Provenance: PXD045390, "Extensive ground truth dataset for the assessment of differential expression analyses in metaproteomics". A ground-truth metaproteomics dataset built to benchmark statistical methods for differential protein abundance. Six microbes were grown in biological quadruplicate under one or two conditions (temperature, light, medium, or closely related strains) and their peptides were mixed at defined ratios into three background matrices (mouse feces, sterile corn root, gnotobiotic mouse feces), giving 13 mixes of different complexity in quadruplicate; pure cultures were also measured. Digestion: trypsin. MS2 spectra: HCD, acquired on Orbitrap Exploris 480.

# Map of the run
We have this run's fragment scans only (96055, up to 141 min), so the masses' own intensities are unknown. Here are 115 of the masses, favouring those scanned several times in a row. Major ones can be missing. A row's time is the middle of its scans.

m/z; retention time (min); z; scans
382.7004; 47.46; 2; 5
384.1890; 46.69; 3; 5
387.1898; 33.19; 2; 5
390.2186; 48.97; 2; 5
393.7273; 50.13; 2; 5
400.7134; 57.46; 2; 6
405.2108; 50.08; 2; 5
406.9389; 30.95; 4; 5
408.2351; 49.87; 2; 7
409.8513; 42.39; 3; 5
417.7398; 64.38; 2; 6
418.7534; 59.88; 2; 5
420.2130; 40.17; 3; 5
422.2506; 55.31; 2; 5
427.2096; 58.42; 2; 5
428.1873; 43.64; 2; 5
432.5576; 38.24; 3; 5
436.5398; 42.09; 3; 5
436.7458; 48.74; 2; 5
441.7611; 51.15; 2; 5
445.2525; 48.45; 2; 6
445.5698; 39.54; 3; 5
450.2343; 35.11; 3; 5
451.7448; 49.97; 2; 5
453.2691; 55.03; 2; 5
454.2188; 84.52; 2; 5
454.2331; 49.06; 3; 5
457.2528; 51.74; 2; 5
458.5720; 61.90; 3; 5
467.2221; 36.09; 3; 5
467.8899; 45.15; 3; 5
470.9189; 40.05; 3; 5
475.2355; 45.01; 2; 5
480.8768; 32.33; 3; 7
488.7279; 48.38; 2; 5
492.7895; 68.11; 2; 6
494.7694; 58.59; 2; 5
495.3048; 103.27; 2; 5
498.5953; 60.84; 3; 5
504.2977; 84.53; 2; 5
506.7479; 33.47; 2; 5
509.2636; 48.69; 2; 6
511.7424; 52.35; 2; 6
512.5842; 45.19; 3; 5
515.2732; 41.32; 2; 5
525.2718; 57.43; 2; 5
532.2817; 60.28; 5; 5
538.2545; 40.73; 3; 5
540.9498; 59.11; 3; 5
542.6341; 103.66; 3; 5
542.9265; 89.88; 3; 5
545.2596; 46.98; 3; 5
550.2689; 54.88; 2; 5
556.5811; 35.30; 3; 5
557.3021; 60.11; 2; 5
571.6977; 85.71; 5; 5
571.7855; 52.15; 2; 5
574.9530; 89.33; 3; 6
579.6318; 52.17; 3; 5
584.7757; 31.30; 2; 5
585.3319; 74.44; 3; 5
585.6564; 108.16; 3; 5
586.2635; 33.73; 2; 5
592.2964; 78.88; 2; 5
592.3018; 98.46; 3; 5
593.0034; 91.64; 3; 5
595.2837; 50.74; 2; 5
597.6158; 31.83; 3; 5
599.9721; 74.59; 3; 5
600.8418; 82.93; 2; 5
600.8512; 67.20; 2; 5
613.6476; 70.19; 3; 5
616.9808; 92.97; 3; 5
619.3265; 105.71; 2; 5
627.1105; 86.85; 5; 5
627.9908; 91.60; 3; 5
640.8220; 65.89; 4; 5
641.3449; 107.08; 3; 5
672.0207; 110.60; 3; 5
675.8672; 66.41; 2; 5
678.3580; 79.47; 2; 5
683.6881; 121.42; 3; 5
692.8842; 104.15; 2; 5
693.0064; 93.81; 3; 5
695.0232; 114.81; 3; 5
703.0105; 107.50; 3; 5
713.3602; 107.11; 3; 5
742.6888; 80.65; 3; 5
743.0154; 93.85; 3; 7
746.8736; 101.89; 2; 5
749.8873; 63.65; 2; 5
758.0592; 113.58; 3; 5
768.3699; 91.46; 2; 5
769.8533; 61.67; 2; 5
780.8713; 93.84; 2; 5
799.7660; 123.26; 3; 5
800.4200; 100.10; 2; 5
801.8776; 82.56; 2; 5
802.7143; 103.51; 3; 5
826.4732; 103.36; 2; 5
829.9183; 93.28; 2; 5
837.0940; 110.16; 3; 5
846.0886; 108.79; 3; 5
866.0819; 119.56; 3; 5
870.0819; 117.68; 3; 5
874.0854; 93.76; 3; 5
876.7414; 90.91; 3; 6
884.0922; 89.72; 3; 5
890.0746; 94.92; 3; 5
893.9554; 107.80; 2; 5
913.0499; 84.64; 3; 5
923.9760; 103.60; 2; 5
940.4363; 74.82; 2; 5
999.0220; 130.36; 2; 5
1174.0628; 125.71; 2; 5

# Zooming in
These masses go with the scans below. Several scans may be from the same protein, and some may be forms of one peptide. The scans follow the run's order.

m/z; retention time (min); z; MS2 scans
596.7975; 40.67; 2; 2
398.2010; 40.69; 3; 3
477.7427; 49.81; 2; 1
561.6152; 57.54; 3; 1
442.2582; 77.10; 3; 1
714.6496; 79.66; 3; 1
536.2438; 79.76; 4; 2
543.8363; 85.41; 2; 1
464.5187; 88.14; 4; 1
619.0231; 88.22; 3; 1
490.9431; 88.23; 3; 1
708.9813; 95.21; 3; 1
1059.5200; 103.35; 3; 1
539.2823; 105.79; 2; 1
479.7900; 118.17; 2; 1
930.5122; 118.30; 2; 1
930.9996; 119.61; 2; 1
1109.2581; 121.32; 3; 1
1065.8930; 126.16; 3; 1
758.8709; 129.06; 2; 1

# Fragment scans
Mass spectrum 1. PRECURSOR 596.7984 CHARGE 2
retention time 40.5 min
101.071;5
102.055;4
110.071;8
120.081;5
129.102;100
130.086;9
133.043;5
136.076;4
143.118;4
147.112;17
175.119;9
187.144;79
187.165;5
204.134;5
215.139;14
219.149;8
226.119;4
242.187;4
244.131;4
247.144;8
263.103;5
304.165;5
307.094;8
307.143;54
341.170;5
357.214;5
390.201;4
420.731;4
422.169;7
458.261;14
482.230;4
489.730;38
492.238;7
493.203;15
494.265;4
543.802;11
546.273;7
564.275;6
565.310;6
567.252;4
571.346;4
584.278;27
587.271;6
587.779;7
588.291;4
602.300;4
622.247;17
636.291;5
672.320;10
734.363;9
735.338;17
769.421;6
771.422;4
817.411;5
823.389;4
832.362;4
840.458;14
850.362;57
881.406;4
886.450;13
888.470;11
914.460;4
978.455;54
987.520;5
Peaks accounted for:
147.112 → y1 +K
307.143 → y2 +C(+57.02)
422.169 → y3 +D
493.203 → y4 +A
622.247 → y5 +E
735.338 → y6 +I
850.362 → y7 +D
978.455 → y8 +K
489.730 → y8^2
546.273 → y9^2 +L
215.139 → b2 +TL
458.261 → b4 +KD
571.346 → b5 +I
771.422 → b7 +EA
886.450 → b8 +D
129.102 → y1-H2O
130.086 → y1-NH3
187.144 → a2
588.291 → parent-NH3^2
242.187 → internal LK
244.131 → internal KD
357.214 → internal LKD
102.055 → immonium E
133.043 → immonium C(cam)
Match: TLKDIEADC(+57.02)K
Conf.: 0.99
Other possibilities: -
Source protein: 3-dehydroquinate dehydratase (aroQ, Q1MHI1, Rhizobium johnstonii)

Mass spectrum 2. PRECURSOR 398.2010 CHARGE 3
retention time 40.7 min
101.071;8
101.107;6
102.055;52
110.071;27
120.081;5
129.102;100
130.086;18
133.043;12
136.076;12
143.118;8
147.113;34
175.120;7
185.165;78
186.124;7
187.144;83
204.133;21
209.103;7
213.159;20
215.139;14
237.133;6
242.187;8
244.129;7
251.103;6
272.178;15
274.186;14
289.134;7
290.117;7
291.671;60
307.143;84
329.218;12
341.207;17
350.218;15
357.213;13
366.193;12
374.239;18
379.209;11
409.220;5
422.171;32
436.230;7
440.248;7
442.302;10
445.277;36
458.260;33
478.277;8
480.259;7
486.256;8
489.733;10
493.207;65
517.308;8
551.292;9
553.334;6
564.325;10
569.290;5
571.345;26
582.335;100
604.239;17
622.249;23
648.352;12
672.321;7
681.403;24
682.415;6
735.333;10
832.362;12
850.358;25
Same neutral mass as scan 1, in a different charge state and at about the same time. Recurring here: scan 1's y1, y2, y3, y4, y5, y6, y7 and y8^2.
Peaks accounted for:
147.113 → y1 +K
307.143 → y2 +C(+57.02)
422.171 → y3 +D
493.207 → y4 +A
622.249 → y5 +E
735.333 → y6 +I
850.358 → y7 +D
489.733 → y8^2 +K
215.139 → b2 +TL
458.260 → b4 +KD
571.345 → b5 +I
129.102 → y1-H2O
130.086 → y1-NH3
289.134 → y2-H2O
290.117 → y2-NH3
604.239 → y5-H2O
440.248 → b4-H2O
553.334 → b5-H2O
187.144 → a2
357.213 → internal LKD
486.256 → internal KDIE
101.107 → immonium K
102.055 → immonium E
133.043 → immonium C(cam)
Match: TLKDIEADC(+57.02)K
Conf.: 0.99
Other possibilities: -
Source protein: 3-dehydroquinate dehydratase (aroQ, Q1MHI1, Rhizobium johnstonii)

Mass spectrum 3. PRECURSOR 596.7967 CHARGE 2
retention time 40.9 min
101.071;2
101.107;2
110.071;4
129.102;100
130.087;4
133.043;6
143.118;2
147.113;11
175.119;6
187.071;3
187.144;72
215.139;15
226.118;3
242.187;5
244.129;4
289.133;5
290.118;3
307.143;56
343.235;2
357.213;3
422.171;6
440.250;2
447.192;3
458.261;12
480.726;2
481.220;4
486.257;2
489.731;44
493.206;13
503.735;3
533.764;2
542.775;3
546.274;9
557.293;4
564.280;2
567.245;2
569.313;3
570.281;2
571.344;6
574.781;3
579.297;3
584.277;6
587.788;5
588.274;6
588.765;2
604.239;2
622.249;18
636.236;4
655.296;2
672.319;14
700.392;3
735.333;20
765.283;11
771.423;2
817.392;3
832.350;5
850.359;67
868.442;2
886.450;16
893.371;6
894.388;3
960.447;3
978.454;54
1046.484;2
The same neutral mass as scan 2, in a different charge state and at about the same time. Recurring here: that scan's y1, y2, y3, y4, y5, y6, y7 and y8^2.
Peaks accounted for:
147.113 → y1 +K
307.143 → y2 +C(+57.02)
422.171 → y3 +D
493.206 → y4 +A
622.249 → y5 +E
735.333 → y6 +I
850.359 → y7 +D
978.454 → y8 +K
489.731 → y8^2
546.274 → y9^2 +L
215.139 → b2 +TL
343.235 → b3 +K
458.261 → b4 +D
571.344 → b5 +I
700.392 → b6 +E
771.423 → b7 +A
886.450 → b8 +D
1046.484 → b9 +C(+57.02)
129.102 → y1-H2O
130.087 → y1-NH3
289.133 → y2-H2O
290.118 → y2-NH3
604.239 → y5-H2O
832.350 → y7-H2O
960.447 → y8-H2O
480.726 → y8-H2O^2
481.220 → y8-NH3^2
440.250 → b4-H2O
868.442 → b8-H2O
187.144 → a2
587.788 → parent-H2O^2
187.071 → internal AD
242.187 → internal LK
244.129 → internal KD
357.213 → internal LKD
486.257 → internal KDIE
101.107 → immonium K
133.043 → immonium C(cam)
Match: TLKDIEADC(+57.02)K
Conf.: 0.99
Other possibilities: -
Source protein: 3-dehydroquinate dehydratase (aroQ, Q1MHI1, Rhizobium johnstonii)

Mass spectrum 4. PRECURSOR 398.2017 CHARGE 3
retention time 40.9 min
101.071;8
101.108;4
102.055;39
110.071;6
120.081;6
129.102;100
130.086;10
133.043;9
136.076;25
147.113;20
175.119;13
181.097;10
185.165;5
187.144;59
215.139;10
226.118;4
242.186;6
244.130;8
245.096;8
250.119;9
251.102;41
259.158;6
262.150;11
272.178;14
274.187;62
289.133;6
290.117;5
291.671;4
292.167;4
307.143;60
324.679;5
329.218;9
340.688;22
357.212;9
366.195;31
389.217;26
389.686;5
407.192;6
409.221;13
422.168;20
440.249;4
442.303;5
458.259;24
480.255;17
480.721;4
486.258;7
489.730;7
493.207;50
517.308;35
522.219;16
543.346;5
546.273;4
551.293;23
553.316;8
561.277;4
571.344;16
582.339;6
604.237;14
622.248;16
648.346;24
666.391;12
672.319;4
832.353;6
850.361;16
Same neutral mass as scan 1, in a different charge state and at about the same time. The peaks in common include scan 1's y1, y2, y3, y4, y5, y7, y8^2 and y9^2.
Peaks accounted for:
147.113 → y1 +K
307.143 → y2 +C(+57.02)
422.168 → y3 +D
493.207 → y4 +A
622.248 → y5 +E
850.361 → y7 +DI
489.730 → y8^2 +K
546.273 → y9^2 +L
215.139 → b2 +TL
458.259 → b4 +KD
571.344 → b5 +I
129.102 → y1-H2O
130.086 → y1-NH3
289.133 → y2-H2O
290.117 → y2-NH3
604.237 → y5-H2O
832.353 → y7-H2O
480.721 → y8-H2O^2
440.249 → b4-H2O
187.144 → a2
543.346 → a5
357.212 → internal LKD
486.258 → internal KDIE
101.108 → immonium K
102.055 → immonium E
133.043 → immonium C(cam)
Match: TLKDIEADC(+57.02)K
Conf.: 0.99
Other possibilities: -
Source protein: 3-dehydroquinate dehydratase (aroQ, Q1MHI1, Rhizobium johnstonii)
Probable co-eluting peptide: M(+15.99)PAAFSR (2+, m/z 398.19): y1 175.119, b2 245.096, y2 262.150, y3 409.221, y4 480.255, y5 551.293, y6 648.346

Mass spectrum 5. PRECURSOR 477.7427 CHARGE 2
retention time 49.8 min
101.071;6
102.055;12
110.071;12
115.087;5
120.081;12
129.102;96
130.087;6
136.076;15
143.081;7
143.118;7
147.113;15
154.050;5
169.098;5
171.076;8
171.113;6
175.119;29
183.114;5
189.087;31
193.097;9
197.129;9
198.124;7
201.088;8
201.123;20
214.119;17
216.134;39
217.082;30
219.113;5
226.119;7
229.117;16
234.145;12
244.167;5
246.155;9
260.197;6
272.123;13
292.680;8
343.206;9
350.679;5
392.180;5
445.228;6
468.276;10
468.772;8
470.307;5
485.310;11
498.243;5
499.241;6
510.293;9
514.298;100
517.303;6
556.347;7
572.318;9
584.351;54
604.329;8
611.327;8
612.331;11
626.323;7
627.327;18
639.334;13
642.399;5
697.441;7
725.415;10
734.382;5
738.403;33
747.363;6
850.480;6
Peaks accounted for:
147.113 → y1 +K
234.145 → y2 +S
510.293 → y4 +YL
639.334 → y5 +E
738.403 → y6 +V
217.082 → b2 +SE
129.102 → y1-H2O
130.087 → y1-NH3
216.134 → y2-H2O
189.087 → a2
392.180 → internal VEY
102.055 → immonium E
136.076 → immonium Y
Match: SEVEYLSK
Conf.: 0.98
Other possibilities: -
Source protein: ABC transporter component (pRL120284, Q1M4H6, Rhizobium johnstonii)

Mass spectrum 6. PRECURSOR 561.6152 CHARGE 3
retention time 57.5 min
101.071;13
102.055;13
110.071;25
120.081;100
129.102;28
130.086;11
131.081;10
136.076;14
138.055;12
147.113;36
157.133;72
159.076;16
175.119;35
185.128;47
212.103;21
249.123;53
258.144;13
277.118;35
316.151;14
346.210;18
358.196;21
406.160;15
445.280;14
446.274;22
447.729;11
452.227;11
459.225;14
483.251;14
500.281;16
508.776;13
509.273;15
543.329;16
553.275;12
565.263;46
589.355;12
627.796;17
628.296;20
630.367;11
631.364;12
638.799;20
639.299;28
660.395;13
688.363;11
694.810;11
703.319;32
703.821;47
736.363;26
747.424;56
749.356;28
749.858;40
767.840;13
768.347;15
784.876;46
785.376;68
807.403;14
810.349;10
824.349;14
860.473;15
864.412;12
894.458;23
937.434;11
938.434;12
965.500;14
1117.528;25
Peaks accounted for:
147.113 → y1 +K
346.210 → y3 +AQ
445.280 → y4 +V
688.363 → y6 +QD
1117.528 → y10
627.796 → y11^2 +H
749.356 → y14^2 +GSV
784.876 → y15^2 +A
185.128 → b2 +IA
129.102 → y1-H2O
130.086 → y1-NH3
258.144 → y2-NH3
157.133 → a2
101.071 → immonium Q
110.071 → immonium H
628.296 → y11^2 13C
749.858 → y14^2 13C
785.376 → y15^2 13C
Match: IAGSVHGDWAQDVAQK via the M+1 peak
Conf.: 0.99
Other possibilities: -
Source protein: ABC transporter component (pRL120284, Q1M4H6, Rhizobium johnstonii)

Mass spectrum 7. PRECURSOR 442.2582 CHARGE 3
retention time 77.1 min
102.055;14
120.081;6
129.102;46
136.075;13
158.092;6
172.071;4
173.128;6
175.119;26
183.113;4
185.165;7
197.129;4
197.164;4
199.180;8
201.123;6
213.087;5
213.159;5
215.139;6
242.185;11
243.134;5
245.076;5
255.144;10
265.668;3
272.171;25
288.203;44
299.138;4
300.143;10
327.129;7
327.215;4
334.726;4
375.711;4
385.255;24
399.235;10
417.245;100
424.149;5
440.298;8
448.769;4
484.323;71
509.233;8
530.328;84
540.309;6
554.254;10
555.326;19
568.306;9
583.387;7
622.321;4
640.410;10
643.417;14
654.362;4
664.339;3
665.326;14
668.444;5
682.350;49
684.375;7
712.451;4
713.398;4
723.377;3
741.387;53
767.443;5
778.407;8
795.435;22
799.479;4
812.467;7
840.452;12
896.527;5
Peaks accounted for:
175.119 → y1 +R
288.203 → y2 +I
417.245 → y3 +E
530.328 → y4 +L
265.668 → y4^2
643.417 → y5 +L
242.185 → b2 +KL
568.306 → b6
682.350 → b7 +N
795.435 → b8 +L
158.092 → y1-NH3
399.235 → y3-H2O
664.339 → b7-H2O
665.326 → b7-NH3
778.407 → b8-NH3
540.309 → a6
767.443 → a8
172.071 → internal GN
213.087 → internal PD
215.139 → internal LE-CO
243.134 → internal LE
327.129 → internal PDGG
554.254 → internal PDGGNL
102.055 → immonium E
Match: KLPDGGNLLEIR
Conf.: 0.50
Other possibilities: KIPDGGNLLEIR - 0.50
I/L variants: identical fragment masses.
Source protein: ABC transporter component (pRL120284, Q1M4H6, Rhizobium johnstonii)
Probable co-eluting peptide: RLGIDEGVVLPR (3+, m/z 441.93): y2 272.171, b3 327.215, y3 385.255, b4 440.298, y4 484.323, b5 555.326, y5 583.387, y6 640.410, b7 741.387, b8 840.452

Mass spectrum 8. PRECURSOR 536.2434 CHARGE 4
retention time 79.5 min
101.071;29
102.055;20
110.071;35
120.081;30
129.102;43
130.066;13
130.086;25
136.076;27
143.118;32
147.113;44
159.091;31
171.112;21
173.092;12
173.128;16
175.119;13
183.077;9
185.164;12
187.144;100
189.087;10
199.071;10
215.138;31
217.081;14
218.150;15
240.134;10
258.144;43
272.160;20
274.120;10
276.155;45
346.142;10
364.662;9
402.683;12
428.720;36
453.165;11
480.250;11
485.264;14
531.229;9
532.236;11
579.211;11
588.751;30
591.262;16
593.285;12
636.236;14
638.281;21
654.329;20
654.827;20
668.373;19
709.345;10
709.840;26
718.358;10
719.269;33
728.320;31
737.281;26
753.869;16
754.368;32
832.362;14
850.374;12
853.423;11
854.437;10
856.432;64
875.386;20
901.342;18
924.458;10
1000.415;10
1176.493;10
Peaks accounted for:
147.113 → y1 +K
276.155 → y2 +E
591.262 → y5 +EAD
728.320 → y6 +H
364.662 → y6^2
875.386 → y7 +F
1176.493 → y9 +DW
588.751 → y9^2
638.281 → y10^2 +V
129.102 → y1-H2O
130.086 → y1-NH3
258.144 → y2-H2O
130.066 → y2-NH3^2
199.071 → b2-NH3
579.211 → b5-NH3
636.236 → b6-NH3
737.281 → b7-NH3
850.374 → b8-NH3
832.362 → b14-NH3^2
101.071 → a1
272.160 → internal GTL
102.055 → immonium E
110.071 → immonium H
120.081 → immonium F
159.091 → immonium W
Match: QSNHEGTLVDWFHEADEK
Conf.: 0.90
Other possibilities: -
Source protein: 3-dehydroquinate dehydratase (aroQ, Q1MHI1, Rhizobium johnstonii)

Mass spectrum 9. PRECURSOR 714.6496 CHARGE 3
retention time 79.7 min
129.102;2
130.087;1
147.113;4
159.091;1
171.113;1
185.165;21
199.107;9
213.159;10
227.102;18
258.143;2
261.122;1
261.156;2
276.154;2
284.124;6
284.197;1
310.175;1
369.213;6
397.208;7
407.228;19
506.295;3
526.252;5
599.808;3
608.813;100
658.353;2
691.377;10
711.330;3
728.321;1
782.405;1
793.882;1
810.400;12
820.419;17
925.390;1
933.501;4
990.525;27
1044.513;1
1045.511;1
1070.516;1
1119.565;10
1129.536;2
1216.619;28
The same neutral mass as scan 8, in a different charge state and at about the same time. Recurring here: scan 8's y1, y2 and y6.
Peaks accounted for:
147.113 → y1 +K
276.154 → y2 +E
728.321 → y6
129.102 → y1-H2O
130.087 → y1-NH3
258.143 → y2-H2O
925.390 → b16-NH3^2
159.091 → immonium W
Match: QSNHEGTLVDWFHEADEK
Conf.: 0.60
Other possibilities: -
Source protein: 3-dehydroquinate dehydratase (aroQ, Q1MHI1, Rhizobium johnstonii), if the peptide is right
Probable co-eluting peptide: LVPEGIEGQVPYK (2+, m/z 714.89): b2 213.159, y2 310.175, y3 407.228, y4 506.295, y6 691.377, y7 820.419, y8 933.501, y9 990.525, y10 1119.565, y11 1216.619

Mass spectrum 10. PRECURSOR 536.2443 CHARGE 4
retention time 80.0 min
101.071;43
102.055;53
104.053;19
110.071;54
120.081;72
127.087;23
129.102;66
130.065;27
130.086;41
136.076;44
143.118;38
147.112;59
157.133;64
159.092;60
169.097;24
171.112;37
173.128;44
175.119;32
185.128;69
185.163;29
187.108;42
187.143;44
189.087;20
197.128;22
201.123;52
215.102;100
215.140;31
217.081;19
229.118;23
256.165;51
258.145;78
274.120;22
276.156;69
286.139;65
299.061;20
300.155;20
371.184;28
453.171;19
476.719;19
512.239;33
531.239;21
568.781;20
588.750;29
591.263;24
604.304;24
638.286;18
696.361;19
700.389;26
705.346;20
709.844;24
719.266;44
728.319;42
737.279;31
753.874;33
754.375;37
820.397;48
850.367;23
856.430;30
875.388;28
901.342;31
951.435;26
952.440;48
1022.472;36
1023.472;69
The same precursor as scan 8 and at about the same time. Recurring here: that scan's y1, y2, y5, y6, y7, y9^2 and y10^2.
Peaks accounted for:
147.112 → y1 +K
276.156 → y2 +E
591.263 → y5 +EAD
728.319 → y6 +H
875.388 → y7 +F
531.239 → y8^2 +W
588.750 → y9^2 +D
638.286 → y10^2 +V
129.102 → y1-H2O
130.086 → y1-NH3
258.145 → y2-H2O
737.279 → b7-NH3
850.367 → b8-NH3
101.071 → a1
453.171 → internal HEAD
102.055 → immonium E
110.071 → immonium H
120.081 → immonium F
159.092 → immonium W
Match: QSNHEGTLVDWFHEADEK
Conf.: 0.90
Other possibilities: -
Source protein: 3-dehydroquinate dehydratase (aroQ, Q1MHI1, Rhizobium johnstonii)
Probable co-eluting peptide: VDALAIAMGTSHGAYK (3+, m/z 535.61): b2 215.102, b3 286.139, y8 820.397, y9 951.435, y10 1022.472

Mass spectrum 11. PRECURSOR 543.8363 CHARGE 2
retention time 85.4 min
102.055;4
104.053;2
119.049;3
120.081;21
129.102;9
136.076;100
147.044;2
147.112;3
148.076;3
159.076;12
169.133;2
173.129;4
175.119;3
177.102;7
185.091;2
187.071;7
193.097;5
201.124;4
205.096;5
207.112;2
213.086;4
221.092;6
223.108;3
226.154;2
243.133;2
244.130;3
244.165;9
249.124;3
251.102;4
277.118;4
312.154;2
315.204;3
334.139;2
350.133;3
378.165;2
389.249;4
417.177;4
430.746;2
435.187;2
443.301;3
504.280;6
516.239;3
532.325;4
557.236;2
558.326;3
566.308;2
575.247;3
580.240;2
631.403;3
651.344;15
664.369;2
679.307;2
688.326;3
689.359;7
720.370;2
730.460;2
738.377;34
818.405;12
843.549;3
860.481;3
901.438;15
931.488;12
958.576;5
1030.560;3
Peaks accounted for:
175.119 → y1 +R
532.325 → y4 +PFL
730.460 → y6 +VV
843.549 → y7 +L
958.576 → y8 +D
244.130 → b2 +KD
120.081 → immonium F
Match: KDLVVPFLR
Conf.: 0.90
Other possibilities: -
Source protein: ABC transporter component (pRL120284, Q1M4H6, Rhizobium johnstonii)
Probable co-eluting peptide: YGFETVIEMDKAPK (3+, m/z 543.27): y1 147.112, b2 221.092, y2 244.165, y3 315.204, y4 443.301, y5 558.326, y7 818.405, y8 931.488, y9 1030.560

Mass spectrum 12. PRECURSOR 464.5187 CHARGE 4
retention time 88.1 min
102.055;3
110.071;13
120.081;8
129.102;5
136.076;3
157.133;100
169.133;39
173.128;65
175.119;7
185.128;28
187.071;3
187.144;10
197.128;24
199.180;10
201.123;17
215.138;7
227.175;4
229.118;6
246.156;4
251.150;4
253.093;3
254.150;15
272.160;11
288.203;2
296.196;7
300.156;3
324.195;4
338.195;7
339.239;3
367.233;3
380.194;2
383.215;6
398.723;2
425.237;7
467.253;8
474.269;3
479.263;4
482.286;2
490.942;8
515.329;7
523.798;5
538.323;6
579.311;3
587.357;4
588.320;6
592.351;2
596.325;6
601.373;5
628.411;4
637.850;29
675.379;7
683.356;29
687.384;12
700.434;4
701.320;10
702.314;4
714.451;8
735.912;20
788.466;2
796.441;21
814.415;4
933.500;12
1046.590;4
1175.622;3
Peaks accounted for:
175.119 → y1 +R
246.156 → y2 +A
383.215 → y3 +H
482.286 → y4 +V
596.325 → y5 +N
683.356 → y6 +S
796.441 → y7 +I
398.723 → y7^2
933.500 → y8 +H
467.253 → y8^2
1046.590 → y9 +L
523.798 → y9^2
1175.622 → y10 +E
588.320 → y10^2
637.850 → y11^2 +V
735.912 → y13^2 +PV
490.942 → y13^3
185.128 → b2 +AI
272.160 → b3 +S
254.150 → b3-H2O
367.233 → b4-H2O
157.133 → a2
169.133 → internal PV-CO
173.128 → internal IS-CO
197.128 → internal PV
201.123 → internal IS
229.118 → internal VE
251.150 → internal LH
296.196 → internal PVV
380.194 → internal ELH
425.237 → internal PVVE
479.263 → internal VELH
538.323 → internal PVVEL
675.379 → internal PVVELH
102.055 → immonium E
110.071 → immonium H
Match: AISIPVVELHISNVHAR
Conf.: 0.99
Other possibilities: -
Source protein: 3-dehydroquinate dehydratase (aroQ, Q1MHI1, Rhizobium johnstonii)

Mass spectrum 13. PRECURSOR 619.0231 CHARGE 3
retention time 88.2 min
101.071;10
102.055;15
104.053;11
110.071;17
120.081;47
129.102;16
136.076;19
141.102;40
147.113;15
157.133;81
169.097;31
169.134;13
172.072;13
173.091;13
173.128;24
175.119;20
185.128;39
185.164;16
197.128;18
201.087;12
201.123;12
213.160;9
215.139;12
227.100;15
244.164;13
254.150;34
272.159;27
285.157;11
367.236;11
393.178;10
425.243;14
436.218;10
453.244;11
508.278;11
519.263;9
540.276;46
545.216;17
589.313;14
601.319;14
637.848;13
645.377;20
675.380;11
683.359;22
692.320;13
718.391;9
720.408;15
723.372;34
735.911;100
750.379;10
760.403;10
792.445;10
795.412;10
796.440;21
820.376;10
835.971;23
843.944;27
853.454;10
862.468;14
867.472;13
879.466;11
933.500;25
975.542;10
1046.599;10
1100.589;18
The same neutral mass as scan 12, at another charge and at about the same time. The peaks in common include scan 12's b3, y1, y6, y7, y8, y9, y11^2 and y13^2.
Peaks accounted for:
175.119 → y1 +R
683.359 → y6
796.440 → y7 +I
933.500 → y8 +H
1046.599 → y9 +L
637.848 → y11^2 +VE
735.911 → y13^2 +PV
792.445 → y14^2 +I
835.971 → y15^2 +S
185.128 → b2 +AI
272.159 → b3 +S
254.150 → b3-H2O
367.236 → b4-H2O
157.133 → a2
244.164 → a3
675.380 → internal PVVELH
102.055 → immonium E
110.071 → immonium H
Match: AISIPVVELHISNVHAR
Conf.: 0.99
Other possibilities: -
Source protein: 3-dehydroquinate dehydratase (aroQ, Q1MHI1, Rhizobium johnstonii)

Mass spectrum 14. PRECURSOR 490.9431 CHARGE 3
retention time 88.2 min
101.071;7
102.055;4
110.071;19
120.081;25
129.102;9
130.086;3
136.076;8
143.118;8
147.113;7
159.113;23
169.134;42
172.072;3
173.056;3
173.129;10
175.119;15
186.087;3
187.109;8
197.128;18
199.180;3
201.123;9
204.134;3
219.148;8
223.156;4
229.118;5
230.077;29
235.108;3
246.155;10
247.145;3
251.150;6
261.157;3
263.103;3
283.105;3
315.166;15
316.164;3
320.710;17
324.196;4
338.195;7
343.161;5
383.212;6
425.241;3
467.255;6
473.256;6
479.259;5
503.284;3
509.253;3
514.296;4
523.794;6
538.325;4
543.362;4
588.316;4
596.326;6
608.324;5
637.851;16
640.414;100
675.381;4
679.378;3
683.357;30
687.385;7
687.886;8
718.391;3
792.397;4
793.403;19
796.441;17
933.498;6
Against scan 12, the neutral mass is about 384.24 Da lighter. Recurring here: scan 12's y5, y6, y7, y8, y8^2, y9^2, y10^2 and y11^2.
Peaks accounted for:
175.119 → y1 +R
246.155 → y2 +A
383.212 → y3 +H
596.326 → y5 +NV
683.357 → y6 +S
796.441 → y7 +I
933.498 → y8 +H
467.255 → y8^2
523.794 → y9^2 +L
588.316 → y10^2 +E
637.851 → y11^2 +V
687.385 → y12^2 +V
197.128 → b2 +PV
425.241 → b4 +VE
538.325 → b5 +L
675.381 → b6 +H
338.195 → b6^2
169.134 → a2
315.166 → internal ISN
479.259 → internal VELH
102.055 → immonium E
110.071 → immonium H
687.886 → y12^2 13C
Match: PVVELHISNVHAR
Conf.: 0.99
Other possibilities: -
Source protein: 3-dehydroquinate dehydratase (aroQ, Q1MHI1, Rhizobium johnstonii)

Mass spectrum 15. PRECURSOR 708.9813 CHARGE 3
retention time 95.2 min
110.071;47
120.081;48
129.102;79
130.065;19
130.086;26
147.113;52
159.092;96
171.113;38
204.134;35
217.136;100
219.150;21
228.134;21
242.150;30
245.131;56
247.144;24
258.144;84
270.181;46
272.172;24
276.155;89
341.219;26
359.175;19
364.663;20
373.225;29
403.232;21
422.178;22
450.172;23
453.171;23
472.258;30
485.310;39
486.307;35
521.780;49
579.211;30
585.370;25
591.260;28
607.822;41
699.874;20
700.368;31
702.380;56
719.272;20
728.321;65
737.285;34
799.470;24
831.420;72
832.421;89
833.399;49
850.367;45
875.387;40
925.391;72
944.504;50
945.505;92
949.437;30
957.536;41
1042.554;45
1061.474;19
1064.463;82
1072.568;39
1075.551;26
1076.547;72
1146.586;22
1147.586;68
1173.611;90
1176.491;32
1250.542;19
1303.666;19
Compared with scan 8, the neutral mass is about 17.02 Da lighter. Shared peaks include that scan's y1, y2, y5, y6, y6^2, y7 and y9.
Peaks accounted for:
147.113 → y1 +K
276.155 → y2 +E
591.260 → y5 +EAD
728.321 → y6 +H
364.663 → y6^2
875.387 → y7 +F
1061.474 → y8 +W
1176.491 → y9 +D
450.172 → b4
579.211 → b5 +E
737.285 → b7 +GT
850.367 → b8 +L
949.437 → b9 +V
1064.463 → b10 +D
1250.542 → b11 +W
925.391 → b16^2
129.102 → y1-H2O
130.086 → y1-NH3
258.144 → y2-H2O
719.272 → b7-H2O
422.178 → a4
453.171 → internal HEAD
110.071 → immonium H
120.081 → immonium F
159.092 → immonium W
Match: (-17.03)-QSNHEGTLVDWFHEADEK
Conf.: 0.99
Other possibilities: -
Source protein: 3-dehydroquinate dehydratase (aroQ, Q1MHI1, Rhizobium johnstonii)
Probable co-eluting peptide: IGVAMIEGLEAQGK (2+, m/z 708.38): b2 171.113, y2 204.134, b3 270.181, b4 341.219, y4 403.232, b5 472.258, y7 702.380, y8 831.420, y9 944.504, y10 1075.551, y11 1146.586

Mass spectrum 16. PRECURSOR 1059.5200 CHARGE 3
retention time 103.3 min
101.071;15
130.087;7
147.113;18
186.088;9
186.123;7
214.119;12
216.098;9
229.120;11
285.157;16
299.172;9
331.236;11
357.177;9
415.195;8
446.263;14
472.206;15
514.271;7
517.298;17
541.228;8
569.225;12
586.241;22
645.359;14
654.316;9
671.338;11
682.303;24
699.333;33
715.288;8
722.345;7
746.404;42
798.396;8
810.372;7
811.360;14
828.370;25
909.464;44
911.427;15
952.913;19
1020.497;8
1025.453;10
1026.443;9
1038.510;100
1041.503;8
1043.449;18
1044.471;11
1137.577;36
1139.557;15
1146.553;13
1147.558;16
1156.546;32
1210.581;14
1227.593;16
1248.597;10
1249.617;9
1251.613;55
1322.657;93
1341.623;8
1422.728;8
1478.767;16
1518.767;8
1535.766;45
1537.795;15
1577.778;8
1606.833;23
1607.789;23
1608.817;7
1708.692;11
Peaks accounted for:
147.113 → y1 +K
331.236 → y3 +AI
446.263 → y4 +D
517.298 → y5 +A
645.359 → y6 +Q
746.404 → y7 +T
909.464 → y8 +Y
1038.510 → y9 +E
1137.577 → y10 +V
1251.613 → y11 +N
1322.657 → y12 +A
1478.767 → y14 +GV
1535.766 → y15 +G
1606.833 → y16 +A
229.120 → b2 +ID
357.177 → b3 +Q
472.206 → b4 +D
586.241 → b5 +N
699.333 → b6 +L
828.370 → b7 +E
1043.449 → b9 +TN
1156.546 → b10 +L
1227.593 → b11 +A
1341.623 → b12 +N
130.087 → y1-NH3
1020.497 → y9-H2O
1518.767 → y15-NH3
569.225 → b5-NH3
682.303 → b6-NH3
810.372 → b7-H2O
811.360 → b7-NH3
911.427 → b8-H2O
1025.453 → b9-H2O
1026.443 → b9-NH3
1210.581 → b11-NH3
671.338 → a6
186.088 → internal AN
186.123 → internal NV-CO
214.119 → internal NV
216.098 → internal TN
285.157 → internal VAN
299.172 → internal NLA
415.195 → internal ANTQ
101.071 → immonium Q
Match: IDQDNLETNLANTQAGGVANVEYTQADAIK
Conf.: 0.99
Other possibilities: -
Source protein: ABC transporter component (pRL120284, Q1M4H6, Rhizobium johnstonii)

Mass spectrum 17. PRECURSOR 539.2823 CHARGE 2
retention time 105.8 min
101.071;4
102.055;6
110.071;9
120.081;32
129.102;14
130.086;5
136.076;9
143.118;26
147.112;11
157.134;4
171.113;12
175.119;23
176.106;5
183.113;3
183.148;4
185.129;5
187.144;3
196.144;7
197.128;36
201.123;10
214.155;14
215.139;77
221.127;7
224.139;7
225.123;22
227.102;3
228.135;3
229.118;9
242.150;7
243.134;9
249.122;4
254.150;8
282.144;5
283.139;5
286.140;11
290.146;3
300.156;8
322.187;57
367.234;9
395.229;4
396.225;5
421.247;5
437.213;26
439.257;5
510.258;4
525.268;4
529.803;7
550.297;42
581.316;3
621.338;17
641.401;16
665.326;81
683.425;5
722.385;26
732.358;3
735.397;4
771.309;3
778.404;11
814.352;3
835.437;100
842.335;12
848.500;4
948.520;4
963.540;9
Peaks accounted for:
175.119 → y1 +R
322.187 → y2 +F
437.213 → y3 +D
550.297 → y4 +I
665.326 → y5 +D
778.404 → y6 +L
835.437 → y7 +G
948.520 → y8 +L
243.134 → b2 +EL
300.156 → b3 +G
225.123 → b2-H2O
282.144 → b3-H2O
395.229 → b4-H2O
510.258 → b5-H2O
102.055 → a1
215.139 → a2
143.118 → internal LG-CO
171.113 → internal LG
201.123 → internal LD-CO
229.118 → internal LD
286.140 → internal GLD
120.081 → immonium F
Match: ELGLDIDFR
Conf.: 0.65
Other possibilities: ELGIDIDFR - 0.35
I/L variants: identical fragment masses.
Source protein: 3-dehydroquinate dehydratase (aroQ, Q1MHI1, Rhizobium johnstonii)

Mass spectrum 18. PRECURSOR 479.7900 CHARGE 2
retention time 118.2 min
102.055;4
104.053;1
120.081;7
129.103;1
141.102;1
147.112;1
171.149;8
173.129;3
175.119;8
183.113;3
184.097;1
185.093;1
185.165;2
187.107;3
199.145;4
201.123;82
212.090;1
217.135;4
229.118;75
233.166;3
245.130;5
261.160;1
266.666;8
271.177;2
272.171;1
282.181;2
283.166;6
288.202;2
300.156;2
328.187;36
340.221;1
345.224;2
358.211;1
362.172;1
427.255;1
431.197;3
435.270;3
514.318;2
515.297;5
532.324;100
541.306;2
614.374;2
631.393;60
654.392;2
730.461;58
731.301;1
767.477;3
Relative to scan 11, this peptide measures about 128.09 Da lighter. Shared peaks include that scan's y1, y4 and y6.
Peaks accounted for:
175.119 → y1 +R
288.202 → y2 +L
435.270 → y3 +F
532.324 → y4 +P
266.666 → y4^2
631.393 → y5 +V
730.461 → y6 +V
229.118 → b2 +DL
328.187 → b3 +V
427.255 → b4 +V
271.177 → y2-NH3
515.297 → y4-NH3
201.123 → a2
171.149 → internal VV-CO
199.145 → internal VV
217.135 → internal PF-CO
233.166 → internal FL-CO
245.130 → internal PF
261.160 → internal FL
358.211 → internal PFL
120.081 → immonium F
Match: DLVVPFLR
Conf.: 0.99
Other possibilities: -
Source protein: ABC transporter component (pRL120284, Q1M4H6, Rhizobium johnstonii)

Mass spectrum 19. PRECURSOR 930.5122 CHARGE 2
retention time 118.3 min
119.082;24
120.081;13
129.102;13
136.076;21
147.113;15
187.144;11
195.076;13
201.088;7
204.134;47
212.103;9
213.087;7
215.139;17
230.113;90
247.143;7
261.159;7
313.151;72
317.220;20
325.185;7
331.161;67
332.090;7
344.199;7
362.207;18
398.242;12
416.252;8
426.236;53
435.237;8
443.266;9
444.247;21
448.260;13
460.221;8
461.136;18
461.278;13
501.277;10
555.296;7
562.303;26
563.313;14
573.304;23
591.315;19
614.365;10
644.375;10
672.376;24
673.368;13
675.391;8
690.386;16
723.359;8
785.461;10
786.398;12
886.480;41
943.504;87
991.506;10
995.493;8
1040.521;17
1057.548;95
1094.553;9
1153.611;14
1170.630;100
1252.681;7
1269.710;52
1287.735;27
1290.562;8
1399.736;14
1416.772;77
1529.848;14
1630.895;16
Peaks accounted for:
147.113 → y1 +K
204.134 → y2 +G
317.220 → y3 +L
448.260 → y4 +M
562.303 → y5 +N
675.391 → y6 +L
886.480 → y8 +PN
943.504 → y9 +G
1057.548 → y10 +N
1170.630 → y11 +L
1269.710 → y12 +V
1416.772 → y13 +F
1529.848 → y14 +I
1630.895 → y15 +T
230.113 → b2 +TQ
331.161 → b3 +T
444.247 → b4 +I
591.315 → b5 +F
690.386 → b6 +V
129.102 → y1-H2O
435.237 → y8-NH3^2
1040.521 → y10-NH3
1153.611 → y11-NH3
1252.681 → y12-NH3
1399.736 → y13-NH3
212.103 → b2-H2O
213.087 → b2-NH3
313.151 → b3-H2O
426.236 → b4-H2O
573.304 → b5-H2O
672.376 → b6-H2O
785.461 → b7-H2O
416.252 → a4
187.144 → internal TI-CO
215.139 → internal TI
247.143 → internal FV
261.159 → internal IF
325.185 → internal PNL
344.199 → internal TIF-H2O
362.207 → internal TIF
461.278 → internal TIFV
120.081 → immonium F
Match: TQTIFVLNGPNLNMLGK
Conf.: 0.90
Other possibilities: -
Source protein: 3-dehydroquinate dehydratase (aroQ, Q1MHI1, Rhizobium johnstonii)

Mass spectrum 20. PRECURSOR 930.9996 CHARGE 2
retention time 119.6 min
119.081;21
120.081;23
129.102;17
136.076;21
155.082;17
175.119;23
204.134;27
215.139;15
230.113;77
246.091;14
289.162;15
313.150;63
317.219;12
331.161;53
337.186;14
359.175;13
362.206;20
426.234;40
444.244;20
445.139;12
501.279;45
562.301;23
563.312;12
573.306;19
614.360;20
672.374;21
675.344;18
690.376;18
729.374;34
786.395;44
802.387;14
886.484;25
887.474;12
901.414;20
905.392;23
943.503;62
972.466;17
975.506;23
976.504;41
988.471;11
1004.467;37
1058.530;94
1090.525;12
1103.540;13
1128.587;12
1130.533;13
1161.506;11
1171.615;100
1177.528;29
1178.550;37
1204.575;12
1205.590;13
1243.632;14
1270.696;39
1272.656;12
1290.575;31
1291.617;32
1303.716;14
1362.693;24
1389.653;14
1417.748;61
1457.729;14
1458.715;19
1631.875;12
Compared with scan 19, the neutral mass is about 0.97 Da heavier. Recurring here: scan 19's b3, b4, b6, y2, y3, y5, y8 and y9. Moved by the same mass: scan 19's y10 to 1058.530, y11 to 1171.615, y12 to 1270.696, y13 to 1417.748, y15 to 1631.875.
Peaks accounted for:
204.134 → y2 +GK
317.219 → y3 +L
562.301 → y5 +NM
886.484 → y8 +PNL
943.503 → y9 +G
1058.530 → y10 +N(+0.98)
1171.615 → y11 +L
1270.696 → y12 +V
1417.748 → y13 +F
1631.875 → y15 +TI
230.113 → b2 +TQ
331.161 → b3 +T
444.244 → b4 +I
690.376 → b6 +FV
975.506 → b9 +LN(+0.98)G
129.102 → y1-H2O
313.150 → b3-H2O
426.234 → b4-H2O
573.306 → b5-H2O
672.374 → b6-H2O
155.082 → internal GP
215.139 → internal TI
246.091 → internal NM
359.175 → internal LNM
362.206 → internal TIF
120.081 → immonium F
Match: TQTIFVLN(+0.98)GPNLNMLGK
Conf.: 0.99
Other possibilities: -
Source protein: 3-dehydroquinate dehydratase (aroQ, Q1MHI1, Rhizobium johnstonii)

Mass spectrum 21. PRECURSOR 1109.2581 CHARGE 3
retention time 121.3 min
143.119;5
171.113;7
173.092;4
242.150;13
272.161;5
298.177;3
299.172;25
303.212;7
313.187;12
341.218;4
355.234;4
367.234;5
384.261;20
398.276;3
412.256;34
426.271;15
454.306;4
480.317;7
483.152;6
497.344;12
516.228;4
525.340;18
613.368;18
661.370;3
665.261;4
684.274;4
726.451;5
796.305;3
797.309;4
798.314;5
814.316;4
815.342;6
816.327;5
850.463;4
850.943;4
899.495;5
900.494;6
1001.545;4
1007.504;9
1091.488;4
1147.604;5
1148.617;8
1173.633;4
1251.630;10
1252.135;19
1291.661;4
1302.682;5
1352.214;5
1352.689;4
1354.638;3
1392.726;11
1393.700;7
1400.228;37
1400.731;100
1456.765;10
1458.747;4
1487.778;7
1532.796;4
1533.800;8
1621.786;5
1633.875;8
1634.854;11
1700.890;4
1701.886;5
Peaks accounted for:
303.212 → y2 +RK
661.370 → y6
1392.726 → y14
1621.786 → y17 +GGD
1251.630 → y26^2
1400.228 → y29^2 +PSL
1456.765 → y30^2 +L
171.113 → b2 +AV
242.150 → b3 +A
299.172 → b4 +G
412.256 → b5 +I
525.340 → b6 +L
1532.796 → y32-H2O^2
143.119 → a2
384.261 → a5
497.344 → a6
298.177 → internal LPS
313.187 → internal QAI
341.218 → internal VAGI
355.234 → internal AGIL
1252.135 → y26^2 13C
1400.731 → y29^2 13C
Match: AVAGILPSLPDIAGVVTQGGDGYGAAQAIAATDRK via the M+2 peak
Conf.: 0.90
Other possibilities: -
Source protein: ABC transporter component (pRL120284, Q1M4H6, Rhizobium johnstonii)

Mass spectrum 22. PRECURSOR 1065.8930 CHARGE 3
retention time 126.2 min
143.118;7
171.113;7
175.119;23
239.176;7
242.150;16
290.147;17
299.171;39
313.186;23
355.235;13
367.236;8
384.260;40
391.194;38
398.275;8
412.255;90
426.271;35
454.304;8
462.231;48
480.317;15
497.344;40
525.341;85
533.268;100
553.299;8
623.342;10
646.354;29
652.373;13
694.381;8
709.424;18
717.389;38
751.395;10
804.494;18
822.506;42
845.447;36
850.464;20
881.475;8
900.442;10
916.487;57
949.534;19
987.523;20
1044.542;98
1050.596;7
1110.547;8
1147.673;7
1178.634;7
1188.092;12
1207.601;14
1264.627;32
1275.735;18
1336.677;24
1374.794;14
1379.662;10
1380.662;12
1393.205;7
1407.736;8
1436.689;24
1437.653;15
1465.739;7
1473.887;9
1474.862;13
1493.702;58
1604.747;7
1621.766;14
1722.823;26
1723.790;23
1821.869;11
Peaks accounted for:
175.119 → y1 +R
290.147 → y2 +D
391.194 → y3 +T
462.231 → y4 +A
533.268 → y5 +A
646.354 → y6 +I
717.389 → y7 +A
845.447 → y8 +Q
916.487 → y9 +A
987.523 → y10 +A
1044.542 → y11 +G
1207.601 → y12 +Y
1264.627 → y13 +G
1379.662 → y14 +D
1436.689 → y15 +G
1493.702 → y16 +G
1621.766 → y17 +Q
1722.823 → y18 +T
1821.869 → y19 +V
171.113 → b2 +AV
242.150 → b3 +A
299.171 → b4 +G
412.255 → b5 +I
525.341 → b6 +L
709.424 → b8 +PS
822.506 → b9 +L
1147.673 → b12 +PDI
1275.735 → b14 +AG
1374.794 → b15 +V
1604.747 → y17-NH3
804.494 → b9-H2O
143.118 → a2
384.260 → a5
497.344 → a6
313.186 → internal QAI
355.235 → internal AGIL
553.299 → internal PDIAGV
623.342 → internal PSLPDI
1380.662 → y14 13C
Match: AVAGILPSLPDIAGVVTQGGDGYGAAQAIAATDR
Conf.: 0.99
Other possibilities: -
Source protein: ABC transporter component (pRL120284, Q1M4H6, Rhizobium johnstonii)

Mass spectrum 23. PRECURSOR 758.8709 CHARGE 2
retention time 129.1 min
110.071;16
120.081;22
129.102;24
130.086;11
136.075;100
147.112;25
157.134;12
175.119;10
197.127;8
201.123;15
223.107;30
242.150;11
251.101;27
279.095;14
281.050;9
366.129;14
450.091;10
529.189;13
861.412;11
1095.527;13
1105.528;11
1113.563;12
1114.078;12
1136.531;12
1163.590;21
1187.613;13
Peaks accounted for: no assignments
Match: not identified

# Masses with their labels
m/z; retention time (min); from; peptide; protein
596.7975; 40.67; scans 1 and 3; TLKDIEADC(+57.02)K; aroQ
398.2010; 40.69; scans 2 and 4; TLKDIEADC(+57.02)K; aroQ
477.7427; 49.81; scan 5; SEVEYLSK; ABC transporter component (Q1M4H6)
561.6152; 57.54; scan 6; IAGSVHGDWAQDVAQK via the M+1 peak; ABC transporter component (Q1M4H6)
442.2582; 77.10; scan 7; KLPDGGNLLEIR (I or L uncertain); ABC transporter component (Q1M4H6)
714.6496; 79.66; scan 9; QSNHEGTLVDWFHEADEK (uncertain); aroQ, if the peptide is right
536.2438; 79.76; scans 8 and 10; QSNHEGTLVDWFHEADEK; aroQ
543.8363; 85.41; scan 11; KDLVVPFLR; ABC transporter component (Q1M4H6)
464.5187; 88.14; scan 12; AISIPVVELHISNVHAR; aroQ
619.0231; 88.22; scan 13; AISIPVVELHISNVHAR; aroQ
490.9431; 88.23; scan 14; PVVELHISNVHAR; aroQ
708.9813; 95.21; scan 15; (-17.03)-QSNHEGTLVDWFHEADEK; aroQ
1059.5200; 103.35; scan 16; IDQDNLETNLANTQAGGVANVEYTQADAIK; ABC transporter component (Q1M4H6)
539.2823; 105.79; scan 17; ELGLDIDFR (I or L uncertain); aroQ
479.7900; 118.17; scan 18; DLVVPFLR; ABC transporter component (Q1M4H6)
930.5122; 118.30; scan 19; TQTIFVLNGPNLNMLGK; aroQ
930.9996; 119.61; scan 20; TQTIFVLN(+0.98)GPNLNMLGK; aroQ
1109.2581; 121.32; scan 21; AVAGILPSLPDIAGVVTQGGDGYGAAQAIAATDRK via the M+2 peak; ABC transporter component (Q1M4H6)
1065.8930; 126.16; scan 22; AVAGILPSLPDIAGVVTQGGDGYGAAQAIAATDR; ABC transporter component (Q1M4H6)
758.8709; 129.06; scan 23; unknown; -

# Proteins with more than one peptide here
- Scans 1, 2, 3, 4, 8, 10, 12, 13, 14, 15, 17, 19 and 20: 6 peptides of 3-dehydroquinate dehydratase (aroQ, Q1MHI1, Rhizobium johnstonii). These scans cover residues 2-18, 28-37, 42-68 and 92-108 of its 145 residues. Scan 9 may belong here too.
- Scans 5, 6, 7, 11, 16, 18, 21 and 22: 8 peptides of ABC transporter component (pRL120284, Q1M4H6, Rhizobium johnstonii). These scans cover residues 143-162, 189-239 and 294-332 of its 338 residues.